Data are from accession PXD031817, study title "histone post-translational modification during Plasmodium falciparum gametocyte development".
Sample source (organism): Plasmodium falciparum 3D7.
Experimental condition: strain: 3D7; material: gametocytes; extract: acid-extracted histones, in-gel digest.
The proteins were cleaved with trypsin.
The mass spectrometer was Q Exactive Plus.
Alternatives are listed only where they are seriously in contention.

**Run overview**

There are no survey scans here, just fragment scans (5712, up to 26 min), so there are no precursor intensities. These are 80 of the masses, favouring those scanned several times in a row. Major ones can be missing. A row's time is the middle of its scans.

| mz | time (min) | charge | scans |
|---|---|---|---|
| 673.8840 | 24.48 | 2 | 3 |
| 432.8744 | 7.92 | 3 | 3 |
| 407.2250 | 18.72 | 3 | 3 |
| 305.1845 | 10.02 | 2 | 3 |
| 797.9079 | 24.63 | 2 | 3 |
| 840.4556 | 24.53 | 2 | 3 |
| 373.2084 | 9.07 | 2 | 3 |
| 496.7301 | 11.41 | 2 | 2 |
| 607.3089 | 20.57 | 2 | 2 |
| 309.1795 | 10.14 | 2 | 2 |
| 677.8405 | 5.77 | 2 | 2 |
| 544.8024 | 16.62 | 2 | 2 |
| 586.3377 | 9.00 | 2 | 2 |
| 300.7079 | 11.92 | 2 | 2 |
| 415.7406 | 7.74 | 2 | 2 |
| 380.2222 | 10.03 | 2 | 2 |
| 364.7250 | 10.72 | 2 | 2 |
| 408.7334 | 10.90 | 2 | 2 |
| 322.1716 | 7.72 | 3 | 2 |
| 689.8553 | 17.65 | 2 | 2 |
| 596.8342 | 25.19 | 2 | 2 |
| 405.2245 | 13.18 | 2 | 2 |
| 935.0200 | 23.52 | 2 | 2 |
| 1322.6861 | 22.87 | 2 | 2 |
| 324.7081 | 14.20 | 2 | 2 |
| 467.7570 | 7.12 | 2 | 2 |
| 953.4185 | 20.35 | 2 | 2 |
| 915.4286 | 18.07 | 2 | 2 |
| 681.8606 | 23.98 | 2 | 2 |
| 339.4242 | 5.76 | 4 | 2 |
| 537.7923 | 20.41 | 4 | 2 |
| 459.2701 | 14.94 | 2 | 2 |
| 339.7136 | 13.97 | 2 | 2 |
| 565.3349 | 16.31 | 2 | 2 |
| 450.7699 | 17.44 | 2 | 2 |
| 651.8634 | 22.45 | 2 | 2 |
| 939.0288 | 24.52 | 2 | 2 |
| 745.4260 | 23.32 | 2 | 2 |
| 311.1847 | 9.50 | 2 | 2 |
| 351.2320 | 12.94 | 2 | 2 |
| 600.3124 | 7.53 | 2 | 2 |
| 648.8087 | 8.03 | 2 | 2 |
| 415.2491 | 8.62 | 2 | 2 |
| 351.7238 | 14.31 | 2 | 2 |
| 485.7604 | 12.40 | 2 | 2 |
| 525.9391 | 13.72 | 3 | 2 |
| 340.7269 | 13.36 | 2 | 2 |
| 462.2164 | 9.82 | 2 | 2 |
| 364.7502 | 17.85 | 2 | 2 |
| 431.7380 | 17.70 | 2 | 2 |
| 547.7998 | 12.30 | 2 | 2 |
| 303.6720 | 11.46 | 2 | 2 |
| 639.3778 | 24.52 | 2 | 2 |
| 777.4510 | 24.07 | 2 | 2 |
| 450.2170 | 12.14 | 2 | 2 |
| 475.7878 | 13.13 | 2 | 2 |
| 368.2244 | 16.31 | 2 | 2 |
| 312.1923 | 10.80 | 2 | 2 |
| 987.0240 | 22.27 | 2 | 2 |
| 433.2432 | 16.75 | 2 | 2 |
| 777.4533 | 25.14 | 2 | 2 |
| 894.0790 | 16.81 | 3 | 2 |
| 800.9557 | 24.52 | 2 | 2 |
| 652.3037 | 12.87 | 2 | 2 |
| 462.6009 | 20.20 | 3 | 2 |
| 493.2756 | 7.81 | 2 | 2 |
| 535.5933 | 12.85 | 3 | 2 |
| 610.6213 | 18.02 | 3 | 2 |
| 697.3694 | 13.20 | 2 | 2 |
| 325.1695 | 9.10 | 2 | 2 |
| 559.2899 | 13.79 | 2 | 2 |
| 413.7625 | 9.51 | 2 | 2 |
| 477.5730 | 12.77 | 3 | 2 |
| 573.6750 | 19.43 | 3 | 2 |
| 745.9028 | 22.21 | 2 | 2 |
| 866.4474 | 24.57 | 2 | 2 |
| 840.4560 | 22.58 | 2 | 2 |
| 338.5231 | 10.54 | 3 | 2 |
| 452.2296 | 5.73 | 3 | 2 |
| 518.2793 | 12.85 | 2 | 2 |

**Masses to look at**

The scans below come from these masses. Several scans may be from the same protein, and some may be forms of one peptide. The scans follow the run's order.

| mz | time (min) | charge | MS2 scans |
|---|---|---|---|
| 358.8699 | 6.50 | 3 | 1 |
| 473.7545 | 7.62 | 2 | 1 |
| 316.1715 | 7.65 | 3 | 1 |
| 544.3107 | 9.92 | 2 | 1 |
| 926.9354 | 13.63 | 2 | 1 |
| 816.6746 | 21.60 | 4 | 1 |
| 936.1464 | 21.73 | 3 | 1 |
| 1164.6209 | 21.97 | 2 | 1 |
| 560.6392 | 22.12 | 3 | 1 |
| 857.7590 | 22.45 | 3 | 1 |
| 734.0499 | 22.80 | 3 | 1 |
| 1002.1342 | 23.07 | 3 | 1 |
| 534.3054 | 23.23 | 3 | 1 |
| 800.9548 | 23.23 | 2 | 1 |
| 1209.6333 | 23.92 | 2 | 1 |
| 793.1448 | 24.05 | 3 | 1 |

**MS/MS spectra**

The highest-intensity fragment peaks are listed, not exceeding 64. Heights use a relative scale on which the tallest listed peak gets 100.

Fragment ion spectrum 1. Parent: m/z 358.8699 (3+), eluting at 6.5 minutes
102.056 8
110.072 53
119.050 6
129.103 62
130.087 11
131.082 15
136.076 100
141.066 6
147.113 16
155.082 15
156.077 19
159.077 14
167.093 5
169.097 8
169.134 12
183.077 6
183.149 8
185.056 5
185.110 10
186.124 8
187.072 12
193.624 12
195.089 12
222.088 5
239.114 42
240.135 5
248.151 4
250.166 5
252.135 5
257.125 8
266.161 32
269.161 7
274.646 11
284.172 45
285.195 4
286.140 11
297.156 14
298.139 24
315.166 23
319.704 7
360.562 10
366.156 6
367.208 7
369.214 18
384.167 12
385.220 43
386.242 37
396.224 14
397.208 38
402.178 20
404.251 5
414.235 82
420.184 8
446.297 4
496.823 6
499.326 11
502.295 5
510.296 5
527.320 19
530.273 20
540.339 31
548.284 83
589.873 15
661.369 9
ID: KGEVIYTHK 99%
Assignments:
- imm(E), 102.056
- imm(H), 110.072
- y1-H2O, 129.103
- y1-NH3, 130.087
- imm(Y), 136.076
- y1, 147.113
- internal GE-CO, 159.077
- b2-NH3, 169.097
- b2, 186.124
- internal GE, 187.072
- internal TH, 239.114
- y2-H2O, 266.161
- y4^2+, 274.646
- y2, 284.172
- internal GEV, 286.140
- b3-H2O, 297.156
- b3-NH3, 298.139
- b3, 315.166
- y3-H2O, 367.208
- internal YTH-H2O, 384.167
- y3, 385.220
- a4, 386.242
- b7^2+, 396.224
- b4-NH3, 397.208
- internal YTH, 402.178
- b4, 414.235
- a5, 499.326
- b5-NH3, 510.296
- b5, 527.320
- y4-H2O, 530.273
- y4, 548.284
- y5, 661.369

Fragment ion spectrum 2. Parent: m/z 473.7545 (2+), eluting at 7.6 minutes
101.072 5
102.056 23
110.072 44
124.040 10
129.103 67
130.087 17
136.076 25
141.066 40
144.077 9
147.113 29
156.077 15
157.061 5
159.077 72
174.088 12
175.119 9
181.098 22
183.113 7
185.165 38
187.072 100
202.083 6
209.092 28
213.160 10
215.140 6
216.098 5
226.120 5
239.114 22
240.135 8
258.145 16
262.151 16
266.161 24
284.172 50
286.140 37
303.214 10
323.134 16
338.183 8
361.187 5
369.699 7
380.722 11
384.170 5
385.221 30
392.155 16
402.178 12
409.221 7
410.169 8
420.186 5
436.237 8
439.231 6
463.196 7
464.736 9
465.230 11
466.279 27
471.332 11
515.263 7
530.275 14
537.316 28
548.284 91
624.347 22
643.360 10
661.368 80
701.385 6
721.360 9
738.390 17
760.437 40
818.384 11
Against scan 1, the neutral mass is about 128.09 Da lighter. The peaks in common include that scan's y1, y2, y3, y4 and y5. Moved by the same mass: that scan's b3 to 187.072 (b2 here), b4 to 286.140 (b3 here).
ID: GEVIYTHK 99%
Assignments:
- imm(E), 102.056
- imm(H), 110.072
- y1-H2O, 129.103
- y1-NH3, 130.087
- imm(Y), 136.076
- y1, 147.113
- a2, 159.077
- internal VI-CO, 185.165
- b2, 187.072
- internal VI, 213.160
- internal TH, 239.114
- a3, 258.145
- y2-H2O, 266.161
- y2, 284.172
- b3, 286.140
- y6^2+, 380.722
- internal YTH-H2O, 384.170
- y3, 385.221
- internal YTH, 402.178
- y7-H2O^2+, 436.237
- internal IYTH, 515.263
- y4-H2O, 530.275
- y4, 548.284
- y5-H2O, 643.360
- y5, 661.368
- y6, 760.437

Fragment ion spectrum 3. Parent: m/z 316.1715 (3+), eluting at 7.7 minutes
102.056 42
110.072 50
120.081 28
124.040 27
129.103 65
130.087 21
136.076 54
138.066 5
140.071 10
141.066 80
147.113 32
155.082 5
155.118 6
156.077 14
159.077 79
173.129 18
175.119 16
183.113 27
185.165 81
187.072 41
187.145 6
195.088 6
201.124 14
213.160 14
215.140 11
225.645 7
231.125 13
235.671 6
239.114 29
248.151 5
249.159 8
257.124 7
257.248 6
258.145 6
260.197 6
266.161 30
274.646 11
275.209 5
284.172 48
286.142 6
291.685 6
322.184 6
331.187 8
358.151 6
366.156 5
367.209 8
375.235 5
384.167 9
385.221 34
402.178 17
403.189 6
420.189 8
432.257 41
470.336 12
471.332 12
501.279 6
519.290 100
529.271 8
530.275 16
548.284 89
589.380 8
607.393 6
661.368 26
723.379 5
Same neutral mass as scan 2, at another charge and at about the same time. Shared peaks include that scan's b2, b3, y1, y2, y3, y4 and y5.
ID: GEVIYTHK 99%
Assignments:
- imm(E), 102.056
- imm(H), 110.072
- y1-H2O, 129.103
- y1-NH3, 130.087
- imm(Y), 136.076
- y1, 147.113
- a2, 159.077
- b2, 187.072
- a3, 258.145
- y2-H2O, 266.161
- y4^2+, 274.646
- y2, 284.172
- b3, 286.142
- y5-H2O^2+, 322.184
- y5^2+, 331.187
- y3-H2O, 367.209
- internal YTH-H2O, 384.167
- y3, 385.221
- internal YTH, 402.178
- y4-H2O, 530.275
- y4, 548.284
- y5, 661.368

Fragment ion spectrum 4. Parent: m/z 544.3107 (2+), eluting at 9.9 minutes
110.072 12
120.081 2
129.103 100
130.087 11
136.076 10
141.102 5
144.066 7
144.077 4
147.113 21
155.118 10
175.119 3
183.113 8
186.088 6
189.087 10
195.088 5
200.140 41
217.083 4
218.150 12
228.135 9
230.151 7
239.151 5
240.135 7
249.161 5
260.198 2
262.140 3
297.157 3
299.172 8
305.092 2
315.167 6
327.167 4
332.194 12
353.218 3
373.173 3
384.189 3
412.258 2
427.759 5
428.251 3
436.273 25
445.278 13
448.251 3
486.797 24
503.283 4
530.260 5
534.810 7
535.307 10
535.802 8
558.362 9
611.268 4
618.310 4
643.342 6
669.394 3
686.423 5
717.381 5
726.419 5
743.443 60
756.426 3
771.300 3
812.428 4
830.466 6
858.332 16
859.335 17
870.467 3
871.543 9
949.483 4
ID: DTKGQILNAK 99%
Assignments:
- y1-H2O, 129.103
- y1-NH3, 130.087
- y1, 147.113
- internal GQ, 186.088
- a2, 189.087
- y2-H2O, 200.140
- b2, 217.083
- y2, 218.150
- internal LN, 228.135
- internal TK, 230.151
- internal GQI, 299.172
- y3-NH3, 315.167
- b3-H2O, 327.167
- y3, 332.194
- b4-H2O, 384.189
- internal GQIL, 412.258
- y8-NH3^2+, 427.759
- y4-NH3, 428.251
- y8^2+, 436.273
- y4, 445.278
- y9^2+, 486.797
- b5, 530.260
- parent-H2O^2+, 535.307
- parent-NH3^2+, 535.802
- y5, 558.362
- b6, 643.342
- y6-NH3, 669.394
- y6, 686.423
- y7-NH3, 726.419
- y7, 743.443
- b7, 756.426
- b8, 870.467
- y8, 871.543

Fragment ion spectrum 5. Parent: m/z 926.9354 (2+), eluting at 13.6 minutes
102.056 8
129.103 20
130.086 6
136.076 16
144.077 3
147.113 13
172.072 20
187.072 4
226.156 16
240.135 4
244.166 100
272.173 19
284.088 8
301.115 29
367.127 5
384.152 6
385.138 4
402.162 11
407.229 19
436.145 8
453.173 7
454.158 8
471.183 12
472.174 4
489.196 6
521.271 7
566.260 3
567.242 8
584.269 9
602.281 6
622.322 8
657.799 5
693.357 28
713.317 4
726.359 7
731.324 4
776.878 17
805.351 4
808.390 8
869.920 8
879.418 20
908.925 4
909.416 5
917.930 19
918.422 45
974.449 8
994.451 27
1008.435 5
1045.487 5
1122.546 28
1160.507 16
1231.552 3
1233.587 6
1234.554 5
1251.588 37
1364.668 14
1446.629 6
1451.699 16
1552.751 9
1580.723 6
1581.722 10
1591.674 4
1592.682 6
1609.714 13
ID: NGETSIEKDADATNYPK 99%
Assignments:
- imm(E), 102.056
- y1-H2O, 129.103
- y1-NH3, 130.086
- imm(Y), 136.076
- a2, 144.077
- y1, 147.113
- b2, 172.072
- internal GE, 187.072
- y2-H2O, 226.156
- y2, 244.166
- b3-NH3, 284.088
- b3, 301.115
- b4-H2O, 384.152
- b4-NH3, 385.138
- b4, 402.162
- y3, 407.229
- b5-H2O, 471.183
- b5-NH3, 472.174
- b5, 489.196
- y4, 521.271
- b6-H2O, 584.269
- b6, 602.281
- y5, 622.322
- b13-H2O^2+, 657.799
- y6, 693.357
- b7-H2O, 713.317
- y13^2+, 726.359
- b7, 731.324
- y14^2+, 776.878
- b15^2+, 805.351
- y7, 808.390
- y16^2+, 869.920
- y8, 879.418
- parent-H2O^2+, 917.930
- parent-NH3^2+, 918.422
- b9, 974.449
- y9, 994.451
- b10, 1045.487
- y10, 1122.546
- b11, 1160.507
- b12, 1231.552
- y11-H2O, 1233.587
- y11-NH3, 1234.554
- y11, 1251.588
- y12, 1364.668
- b14, 1446.629
- y13, 1451.699
- y14, 1552.751
- b15-H2O, 1591.674
- b15-NH3, 1592.682
- b15, 1609.714

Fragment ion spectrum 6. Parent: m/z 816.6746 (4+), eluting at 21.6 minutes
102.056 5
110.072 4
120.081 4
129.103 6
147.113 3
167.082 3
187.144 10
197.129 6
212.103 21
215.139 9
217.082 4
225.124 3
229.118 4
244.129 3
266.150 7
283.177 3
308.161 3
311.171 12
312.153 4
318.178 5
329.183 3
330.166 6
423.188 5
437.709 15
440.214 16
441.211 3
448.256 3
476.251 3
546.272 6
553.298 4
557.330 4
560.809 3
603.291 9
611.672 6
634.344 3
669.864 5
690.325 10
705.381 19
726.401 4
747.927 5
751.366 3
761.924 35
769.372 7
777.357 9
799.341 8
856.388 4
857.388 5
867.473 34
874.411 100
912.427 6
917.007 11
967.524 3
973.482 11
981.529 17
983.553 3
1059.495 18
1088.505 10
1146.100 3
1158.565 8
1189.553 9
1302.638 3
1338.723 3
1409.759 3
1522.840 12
ID: TLDKVNALQHFAALPNVELTDVPSSGPMGNK 99%
Assignments:
- imm(E), 102.056
- imm(H), 110.072
- imm(F), 120.081
- y1-H2O, 129.103
- y1, 147.113
- a2, 187.144
- b2-H2O, 197.129
- internal PN, 212.103
- b2, 215.139
- internal TD, 217.082
- internal LD, 229.118
- y2-NH3, 244.129
- internal PNV, 311.171
- b3-H2O, 312.153
- y3, 318.178
- b3, 330.166
- y9^2+, 437.709
- internal PNVE, 440.214
- y5, 546.272
- internal PNVEL, 553.298
- b5, 557.330
- b10^2+, 560.809
- y6, 603.291
- b17^3+, 611.672
- b11^2+, 634.344
- b12^2+, 669.864
- y7, 690.325
- b13^2+, 705.381
- b14^2+, 761.924
- y8, 777.357
- y9-NH3, 857.388
- b16^2+, 867.473
- y9, 874.411
- b17^2+, 917.007
- y10, 973.482
- b18^2+, 981.529
- b9, 983.553
- y11, 1088.505
- b21^2+, 1146.100
- y12, 1189.553
- y13, 1302.638
- b12, 1338.723
- b13, 1409.759
- b14, 1522.840
Apparently also in the isolation window: LTNFVFLSC[Carbamidomethyl]NYQK (2+, m/z 817.41): b3 329.183, b4 476.251, y6 799.341, y7 912.427, y8 1059.495, y9 1158.565

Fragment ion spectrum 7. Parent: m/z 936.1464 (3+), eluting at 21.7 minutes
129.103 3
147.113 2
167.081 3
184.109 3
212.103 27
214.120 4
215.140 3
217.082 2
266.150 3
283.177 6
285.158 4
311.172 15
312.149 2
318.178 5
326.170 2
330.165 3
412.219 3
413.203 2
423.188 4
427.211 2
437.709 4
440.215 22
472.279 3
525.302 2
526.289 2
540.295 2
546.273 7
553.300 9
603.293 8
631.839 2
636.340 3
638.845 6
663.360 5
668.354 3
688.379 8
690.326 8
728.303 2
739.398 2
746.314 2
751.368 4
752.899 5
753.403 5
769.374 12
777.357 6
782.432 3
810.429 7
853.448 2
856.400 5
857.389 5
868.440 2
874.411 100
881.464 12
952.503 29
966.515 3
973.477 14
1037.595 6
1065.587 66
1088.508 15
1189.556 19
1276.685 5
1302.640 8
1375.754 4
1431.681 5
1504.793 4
Relative to scan 6, this peptide measures about 457.25 Da lighter. Shared peaks include that scan's y7, y8, y9, y9^2+, y10, y11, y12 and y13. Shifted by that mass, divided by the ion's charge: that scan's b12 to 881.464 (b8 here), b13 to 952.503 (b9 here), b14 to 1065.587 (b10 here), b16^2+ to 638.845 (b12^2+ here), b17^2+ to 688.379 (b13^2+ here).
ID: VNALQHFAALPNVELTDVPSSGPMGNK 99%
Assignments:
- y1-H2O, 129.103
- y1, 147.113
- internal PN-CO, 184.109
- internal PN, 212.103
- b2, 214.120
- internal LT, 215.140
- internal TD, 217.082
- b3, 285.158
- internal PNV, 311.172
- y3, 318.178
- internal LTD, 330.165
- internal TDVP, 413.203
- internal HFAA, 427.211
- y9^2+, 437.709
- internal PNVE, 440.215
- y5, 546.273
- internal PNVEL, 553.300
- y6, 603.293
- b12^2+, 638.845
- b6, 663.360
- b13^2+, 688.379
- y7, 690.326
- b14^2+, 752.899
- b14^2+ isotope, 753.403
- y8, 777.357
- a7, 782.432
- b7, 810.429
- y9-H2O, 856.400
- y9-NH3, 857.389
- y9, 874.411
- b8, 881.464
- b9, 952.503
- y10, 973.477
- a10, 1037.595
- b10, 1065.587
- y11, 1088.508
- y12, 1189.556
- b12, 1276.685
- y13, 1302.640
- b13, 1375.754
- y14, 1431.681
- b14, 1504.793

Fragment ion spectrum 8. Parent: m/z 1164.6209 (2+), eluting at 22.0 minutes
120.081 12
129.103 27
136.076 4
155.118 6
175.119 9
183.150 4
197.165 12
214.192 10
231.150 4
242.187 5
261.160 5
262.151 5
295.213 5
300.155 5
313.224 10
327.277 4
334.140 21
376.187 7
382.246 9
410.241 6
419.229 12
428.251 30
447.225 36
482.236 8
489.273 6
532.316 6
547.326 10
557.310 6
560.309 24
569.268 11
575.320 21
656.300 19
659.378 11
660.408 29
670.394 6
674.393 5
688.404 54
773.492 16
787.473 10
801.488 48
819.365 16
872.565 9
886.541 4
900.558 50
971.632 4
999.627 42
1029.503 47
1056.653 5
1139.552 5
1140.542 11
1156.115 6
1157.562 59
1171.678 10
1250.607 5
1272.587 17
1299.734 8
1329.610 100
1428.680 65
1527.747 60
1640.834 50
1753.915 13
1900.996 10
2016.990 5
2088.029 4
ID: KIADFIIVVGDQPIYSSGYSR 50% or KIADFLIVVGDQPIYSSGYSR 50%
The sequence fits with Ile and with Leu.
Assignments (best match):
- imm(F), 120.081
- imm(Y), 136.076
- y1, 175.119
- a2, 214.192
- b2, 242.187
- internal FI, 261.160
- y2, 262.151
- b3-H2O, 295.213
- internal IAD, 300.155
- b3, 313.224
- internal ADF, 334.140
- internal DFI, 376.187
- b4-H2O, 410.241
- b4, 428.251
- internal IADF, 447.225
- y4, 482.236
- internal DFII, 489.273
- a5, 547.326
- b5-H2O, 557.310
- y5, 569.268
- b5, 575.320
- y6, 656.300
- a6, 660.408
- b6-H2O, 670.394
- b6, 688.404
- a7, 773.492
- b7, 801.488
- y7, 819.365
- a8, 872.565
- b8, 900.558
- a9, 971.632
- b9, 999.627
- y9, 1029.503
- b10, 1056.653
- y10-H2O, 1139.552
- y10-NH3, 1140.542
- y10, 1157.562
- b11, 1171.678
- y11, 1272.587
- b12, 1299.734
- y12, 1329.610
- y13, 1428.680
- y14, 1527.747
- y15, 1640.834
- y16, 1753.915
- y17, 1900.996

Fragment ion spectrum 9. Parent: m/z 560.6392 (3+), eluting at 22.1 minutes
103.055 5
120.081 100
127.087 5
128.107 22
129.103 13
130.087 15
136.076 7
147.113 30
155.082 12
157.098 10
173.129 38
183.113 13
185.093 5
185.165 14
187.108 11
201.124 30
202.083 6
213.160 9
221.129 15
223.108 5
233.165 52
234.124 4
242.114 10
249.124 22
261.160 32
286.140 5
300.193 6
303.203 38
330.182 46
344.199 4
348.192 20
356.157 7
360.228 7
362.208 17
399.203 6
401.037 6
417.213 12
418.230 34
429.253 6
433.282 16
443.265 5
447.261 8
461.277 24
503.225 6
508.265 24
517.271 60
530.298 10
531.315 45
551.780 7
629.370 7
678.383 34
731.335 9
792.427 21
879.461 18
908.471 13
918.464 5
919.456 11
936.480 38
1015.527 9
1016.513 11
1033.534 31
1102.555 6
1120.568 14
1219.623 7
ID: VTFIVSPGSNFIDGVK 99%
Assignments:
- imm(F), 120.081
- internal PG-CO, 127.087
- y1-H2O, 129.103
- y1-NH3, 130.087
- y1, 147.113
- internal PG, 155.082
- internal GV, 157.098
- a2, 173.129
- b2-H2O, 183.113
- internal SP, 185.093
- internal IV-CO, 185.165
- internal VS, 187.108
- b2, 201.124
- internal SN, 202.083
- internal IV, 213.160
- internal TF-CO, 221.129
- internal FI-CO, 233.165
- internal SPG, 242.114
- internal TF, 249.124
- internal FI, 261.160
- internal IDG, 286.140
- internal IVS, 300.193
- y3, 303.203
- b3-H2O, 330.182
- internal TFI-H2O, 344.199
- b3, 348.192
- internal PGSN, 356.157
- internal FIV, 360.228
- internal TFI, 362.208
- y4, 418.230
- a4, 433.282
- b4-H2O, 443.265
- internal FIVS, 447.261
- b4, 461.277
- internal PGSNF, 503.225
- y10-H2O^2+, 508.265
- y10^2+, 517.271
- y5, 531.315
- y11-H2O^2+, 551.780
- b6-H2O, 629.370
- y6, 678.383
- y7, 792.427
- y8, 879.461
- y9-H2O, 918.464
- y9-NH3, 919.456
- y9, 936.480
- y10-H2O, 1015.527
- y10-NH3, 1016.513
- y10, 1033.534
- y11-H2O, 1102.555
- y11, 1120.568
- y12, 1219.623

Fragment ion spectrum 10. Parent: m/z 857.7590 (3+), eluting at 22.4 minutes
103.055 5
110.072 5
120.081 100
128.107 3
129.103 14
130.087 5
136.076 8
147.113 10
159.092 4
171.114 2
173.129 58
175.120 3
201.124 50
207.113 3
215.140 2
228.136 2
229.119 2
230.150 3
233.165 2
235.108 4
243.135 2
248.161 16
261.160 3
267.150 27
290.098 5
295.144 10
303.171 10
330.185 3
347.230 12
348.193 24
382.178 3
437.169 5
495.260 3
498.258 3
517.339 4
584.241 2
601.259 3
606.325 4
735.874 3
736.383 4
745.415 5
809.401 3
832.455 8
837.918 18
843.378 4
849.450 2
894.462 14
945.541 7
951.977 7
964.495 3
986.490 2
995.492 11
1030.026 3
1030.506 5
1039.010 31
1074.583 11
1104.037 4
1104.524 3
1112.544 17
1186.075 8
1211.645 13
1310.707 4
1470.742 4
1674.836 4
ID: SLFFSSDIGFC[Carbamidomethyl]VHELSNNGIVTK 99%
Assignments:
- imm(H), 110.072
- imm(F), 120.081
- y1-H2O, 129.103
- y1-NH3, 130.087
- y1, 147.113
- internal IG, 171.114
- a2, 173.129
- b2, 201.124
- internal FS-CO, 207.113
- internal EL-CO, 215.140
- internal DI, 229.119
- y2-H2O, 230.150
- internal LF-CO, 233.165
- internal FS, 235.108
- internal EL, 243.135
- y2, 248.161
- internal LF, 261.160
- internal FF-CO, 267.150
- internal SSD, 290.098
- internal FF, 295.144
- b3-H2O, 330.185
- y3, 347.230
- b3, 348.193
- internal FFS, 382.178
- internal FSSD, 437.169
- b4, 495.260
- y5, 517.339
- y11^2+, 606.325
- y13^2+, 735.874
- y8, 832.455
- y15^2+, 837.918
- y16^2+, 894.462
- y9, 945.541
- y17^2+, 951.977
- y18-H2O^2+, 986.490
- y18^2+, 995.492
- y19^2+, 1039.010
- y10, 1074.583
- y20-NH3^2+, 1104.037
- y20^2+, 1112.544
- y21^2+, 1186.075
- y11, 1211.645
- y12, 1310.707
- y13, 1470.742
- y15, 1674.836

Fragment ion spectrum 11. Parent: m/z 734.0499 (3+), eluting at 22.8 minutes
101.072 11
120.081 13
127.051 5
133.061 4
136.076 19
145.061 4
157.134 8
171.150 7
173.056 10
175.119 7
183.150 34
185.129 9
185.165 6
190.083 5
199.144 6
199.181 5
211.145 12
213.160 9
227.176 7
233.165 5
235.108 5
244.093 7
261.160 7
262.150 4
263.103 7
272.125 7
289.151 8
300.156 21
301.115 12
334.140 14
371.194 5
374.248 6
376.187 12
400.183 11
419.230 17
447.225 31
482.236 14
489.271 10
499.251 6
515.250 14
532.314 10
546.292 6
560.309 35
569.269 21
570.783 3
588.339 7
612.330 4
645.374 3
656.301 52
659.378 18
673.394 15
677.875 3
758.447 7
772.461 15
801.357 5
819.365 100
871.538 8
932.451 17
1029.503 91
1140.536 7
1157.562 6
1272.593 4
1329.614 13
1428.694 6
ID: IADFIIVVGDQPIYSSGYSR 50% or IADFLIVVGDQPIYSSGYSR 50%
The sequence fits with Ile and with Leu.
Assignments (best match):
- imm(Q), 101.072
- imm(F), 120.081
- internal SG-H2O, 127.051
- imm(Y), 136.076
- internal SG, 145.061
- a2, 157.134
- internal VV-CO, 171.150
- internal GD, 173.056
- y1, 175.119
- internal PI-CO, 183.150
- b2, 185.129
- internal IV-CO, 185.165
- internal VV, 199.144
- internal II-CO, 199.181
- internal PI, 211.145
- internal IV, 213.160
- internal II, 227.176
- internal FI-CO, 233.165
- internal DF-CO, 235.108
- internal DQ, 244.093
- internal FI, 261.160
- y2, 262.150
- internal DF, 263.103
- internal VGD, 272.125
- b3, 300.156
- internal GDQ, 301.115
- internal ADF, 334.140
- internal VVGD, 371.194
- internal DFI, 376.187
- internal VGDQ, 400.183
- a4, 419.230
- b4, 447.225
- y4, 482.236
- internal DFII, 489.271
- y9^2+, 515.250
- a5, 532.314
- b5, 560.309
- y5, 569.269
- y6, 656.301
- b6, 673.394
- b7, 772.461
- y7-H2O, 801.357
- y7, 819.365
- b8, 871.538
- y8, 932.451
- y9, 1029.503
- y10-NH3, 1140.536
- y10, 1157.562
- y11, 1272.593
- y12, 1329.614

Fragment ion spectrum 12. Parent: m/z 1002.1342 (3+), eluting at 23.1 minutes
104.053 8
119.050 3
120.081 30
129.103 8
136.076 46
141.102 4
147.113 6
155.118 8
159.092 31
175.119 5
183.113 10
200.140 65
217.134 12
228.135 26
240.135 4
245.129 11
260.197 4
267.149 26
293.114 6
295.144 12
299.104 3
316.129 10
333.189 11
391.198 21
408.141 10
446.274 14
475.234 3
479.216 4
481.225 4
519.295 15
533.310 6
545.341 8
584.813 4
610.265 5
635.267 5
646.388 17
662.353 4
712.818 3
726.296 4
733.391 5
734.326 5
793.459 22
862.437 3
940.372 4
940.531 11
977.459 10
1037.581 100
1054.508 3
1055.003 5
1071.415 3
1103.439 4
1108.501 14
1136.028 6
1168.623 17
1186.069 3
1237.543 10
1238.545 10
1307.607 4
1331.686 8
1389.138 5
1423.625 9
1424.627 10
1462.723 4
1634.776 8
ID: NLYEDVYSEEKGDMYMPFFTVLGTR 99%
Assignments:
- imm(M), 104.053
- imm(F), 120.081
- imm(Y), 136.076
- y1, 175.119
- a2, 200.140
- internal PF-CO, 217.134
- b2, 228.135
- internal PF, 245.129
- internal FF-CO, 267.149
- internal YE, 293.114
- internal FF, 295.144
- y3, 333.189
- b3, 391.198
- internal YED, 408.141
- y4, 446.274
- internal VYSE, 479.216
- y9^2+, 519.295
- y5, 545.341
- y10^2+, 584.813
- b5, 635.267
- y6, 646.388
- y7, 793.459
- y8, 940.531
- y9, 1037.581
- y18^2+, 1054.508
- y18^2+ isotope, 1055.003
- y19^2+, 1136.028
- y10, 1168.623
- y22^2+, 1307.607
- y11, 1331.686
- y23^2+, 1389.138
- y12, 1462.723
- y14, 1634.776

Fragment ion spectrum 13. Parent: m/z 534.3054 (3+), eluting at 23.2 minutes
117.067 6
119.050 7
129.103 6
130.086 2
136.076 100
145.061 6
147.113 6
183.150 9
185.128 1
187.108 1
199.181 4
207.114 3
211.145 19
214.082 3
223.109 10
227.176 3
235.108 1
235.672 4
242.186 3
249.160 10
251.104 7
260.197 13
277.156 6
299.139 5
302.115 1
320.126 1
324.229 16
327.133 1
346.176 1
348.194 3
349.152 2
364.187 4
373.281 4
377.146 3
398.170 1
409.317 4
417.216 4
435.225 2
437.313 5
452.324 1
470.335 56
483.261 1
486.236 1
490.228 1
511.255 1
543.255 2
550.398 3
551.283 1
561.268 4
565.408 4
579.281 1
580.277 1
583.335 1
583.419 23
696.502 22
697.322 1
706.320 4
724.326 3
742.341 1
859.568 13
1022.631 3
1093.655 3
ID: GSSYLAYYLLPLLK 99%
Assignments:
- a2, 117.067
- y1-H2O, 129.103
- y1-NH3, 130.086
- imm(Y), 136.076
- b2, 145.061
- y1, 147.113
- internal LP-CO, 183.150
- internal LA, 185.128
- internal LL-CO, 199.181
- internal AY-CO, 207.114
- internal LP, 211.145
- b3-H2O, 214.082
- internal SY-CO, 223.109
- internal LL, 227.176
- internal AY, 235.108
- y4^2+, 235.672
- y2-H2O, 242.186
- internal YL-CO, 249.160
- internal SY, 251.104
- y2, 260.197
- internal YL, 277.156
- internal YY-CO, 299.139
- internal LLP, 324.229
- internal YY, 327.133
- internal SYL-H2O, 346.176
- internal YLA, 348.194
- internal SYL, 364.187
- y3, 373.281
- b4-H2O, 377.146
- internal AYY, 398.170
- internal SYLA, 435.225
- internal LLPL, 437.313
- y4-H2O, 452.324
- y4, 470.335
- b5-H2O, 490.228
- internal YLAY, 511.255
- a6, 551.283
- b6-H2O, 561.268
- b6, 579.281
- y5, 583.419
- y6, 696.502
- b7-H2O, 724.326
- b7, 742.341
- y7, 859.568
- y8, 1022.631

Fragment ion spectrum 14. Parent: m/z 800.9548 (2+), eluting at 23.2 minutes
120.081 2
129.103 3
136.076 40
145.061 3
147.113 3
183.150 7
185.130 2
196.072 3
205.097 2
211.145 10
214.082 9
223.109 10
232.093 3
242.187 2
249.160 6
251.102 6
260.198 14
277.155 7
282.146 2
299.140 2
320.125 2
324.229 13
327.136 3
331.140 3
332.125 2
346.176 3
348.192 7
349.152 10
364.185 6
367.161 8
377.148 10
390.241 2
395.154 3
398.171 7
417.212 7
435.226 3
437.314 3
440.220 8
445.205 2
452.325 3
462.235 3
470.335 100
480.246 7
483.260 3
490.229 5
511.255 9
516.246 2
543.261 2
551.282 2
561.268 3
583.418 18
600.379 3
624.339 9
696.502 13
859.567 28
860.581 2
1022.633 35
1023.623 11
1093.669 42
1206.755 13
Same neutral mass as scan 13, at another charge and at about the same time. Shared peaks include that scan's b2, y1, y2, y4, y5, y6, y7 and y8.
ID: GSSYLAYYLLPLLK 99%
Assignments:
- y1-H2O, 129.103
- imm(Y), 136.076
- b2, 145.061
- y1, 147.113
- internal LP-CO, 183.150
- internal LA, 185.130
- internal LP, 211.145
- b3-H2O, 214.082
- internal SY-CO, 223.109
- b3, 232.093
- y2-H2O, 242.187
- internal YL-CO, 249.160
- internal SY, 251.102
- y2, 260.198
- internal YL, 277.155
- internal YY-CO, 299.140
- internal LLP, 324.229
- internal YY, 327.136
- internal SYL-H2O, 346.176
- internal YLA, 348.192
- internal SYL, 364.185
- a4, 367.161
- b4-H2O, 377.148
- internal YLL, 390.241
- b4, 395.154
- internal AYY, 398.171
- internal SYLA, 435.226
- internal LLPL, 437.314
- internal YYL, 440.220
- y4-H2O, 452.325
- y4, 470.335
- b5-H2O, 490.229
- internal YLAY, 511.255
- b6-H2O, 561.268
- y5, 583.418
- y6, 696.502
- y7, 859.567
- y8, 1022.633
- y9, 1093.669
- y10, 1206.755

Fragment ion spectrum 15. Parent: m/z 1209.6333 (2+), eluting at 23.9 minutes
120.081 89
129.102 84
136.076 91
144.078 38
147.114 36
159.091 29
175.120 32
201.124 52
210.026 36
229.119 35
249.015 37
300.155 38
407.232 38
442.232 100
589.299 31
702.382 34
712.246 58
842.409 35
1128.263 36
ID: DLAAAFIFIDTWVLSSNFPYK 90%
Assignments:
- imm(F), 120.081
- y1-H2O, 129.102
- imm(Y), 136.076
- y1, 147.114
- imm(W), 159.091
- a2, 201.124
- b2, 229.119
- b3, 300.155
- y3, 407.232
- b5, 442.232
- b6, 589.299
- b7, 702.382
- y7, 842.409

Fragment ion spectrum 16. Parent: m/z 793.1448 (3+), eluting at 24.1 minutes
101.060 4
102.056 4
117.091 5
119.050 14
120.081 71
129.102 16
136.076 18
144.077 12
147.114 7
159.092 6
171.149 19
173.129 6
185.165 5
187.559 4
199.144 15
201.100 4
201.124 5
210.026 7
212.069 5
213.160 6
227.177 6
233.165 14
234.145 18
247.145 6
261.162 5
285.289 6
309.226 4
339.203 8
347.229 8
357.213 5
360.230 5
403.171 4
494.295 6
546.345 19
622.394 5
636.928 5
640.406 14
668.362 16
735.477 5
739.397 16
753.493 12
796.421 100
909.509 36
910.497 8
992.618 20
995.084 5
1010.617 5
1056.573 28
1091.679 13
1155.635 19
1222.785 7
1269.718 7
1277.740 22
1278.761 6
ID: VVGTIGILIGSVIVFIGASSFLSK 99%
Assignments:
- imm(F), 120.081
- y1-H2O, 129.102
- y1, 147.114
- a2, 171.149
- internal LS-CO, 173.129
- internal VI-CO, 185.165
- b2, 199.144
- internal LS, 201.124
- internal VI, 213.160
- internal IL, 227.177
- internal FI-CO, 233.165
- y2, 234.145
- internal VF, 247.145
- internal FI, 261.162
- b4-H2O, 339.203
- y3, 347.229
- b4, 357.213
- internal IVF, 360.230
- y4, 494.295
- b7-H2O, 622.394
- b7, 640.406
- y6, 668.362
- b8-H2O, 735.477
- y7, 739.397
- b8, 753.493
- y8, 796.421
- y9, 909.509
- b11-H2O, 992.618
- b11, 1010.617
- y10, 1056.573
- b12-H2O, 1091.679
- y11, 1155.635
- b13, 1222.785

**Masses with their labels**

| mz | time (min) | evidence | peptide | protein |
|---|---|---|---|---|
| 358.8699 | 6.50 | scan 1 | KGEVIYTHK | GAP50 |
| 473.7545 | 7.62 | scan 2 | GEVIYTHK | GAP50 |
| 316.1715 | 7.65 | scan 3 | GEVIYTHK | GAP50 |
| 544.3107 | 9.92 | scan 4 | DTKGQILNAK | GAP50 |
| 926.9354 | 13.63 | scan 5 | NGETSIEKDADATNYPK | GAP50 |
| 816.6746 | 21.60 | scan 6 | TLDKVNALQHFAALPNVELTDVPSSGPMGNK | GAP50 |
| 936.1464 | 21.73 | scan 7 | VNALQHFAALPNVELTDVPSSGPMGNK | GAP50 |
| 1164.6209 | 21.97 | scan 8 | KIADFIIVVGDQPIYSSGYSR (I or L uncertain) | GAP50 |
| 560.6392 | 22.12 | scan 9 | VTFIVSPGSNFIDGVK | GAP50 |
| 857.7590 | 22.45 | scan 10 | SLFFSSDIGFC[Carbamidomethyl]VHELSNNGIVTK | GAP50 |
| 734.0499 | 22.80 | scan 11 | IADFIIVVGDQPIYSSGYSR (I or L uncertain) | GAP50 |
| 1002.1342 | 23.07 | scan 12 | NLYEDVYSEEKGDMYMPFFTVLGTR | GAP50 |
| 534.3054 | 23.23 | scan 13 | GSSYLAYYLLPLLK | GAP50 |
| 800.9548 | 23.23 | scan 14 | GSSYLAYYLLPLLK | GAP50 |
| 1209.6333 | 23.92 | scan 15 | DLAAAFIFIDTWVLSSNFPYK | GAP50 |
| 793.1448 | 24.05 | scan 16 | VVGTIGILIGSVIVFIGASSFLSK | GAP50 |

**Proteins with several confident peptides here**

- Scans 1, 2, 3, 4, 5, 6, 7, 8, 9, 10, 11, 12, 13, 14, 15 and 16: 14 peptides of Glideosome-associated protein 50 (GAP50, Q8I2X3). These scans cover residues 38-47, 58-73, 82-106, 127-143, 172-192, 211-245, 290-312, 318-326, 334-364 and 370-393 of its 396 residues.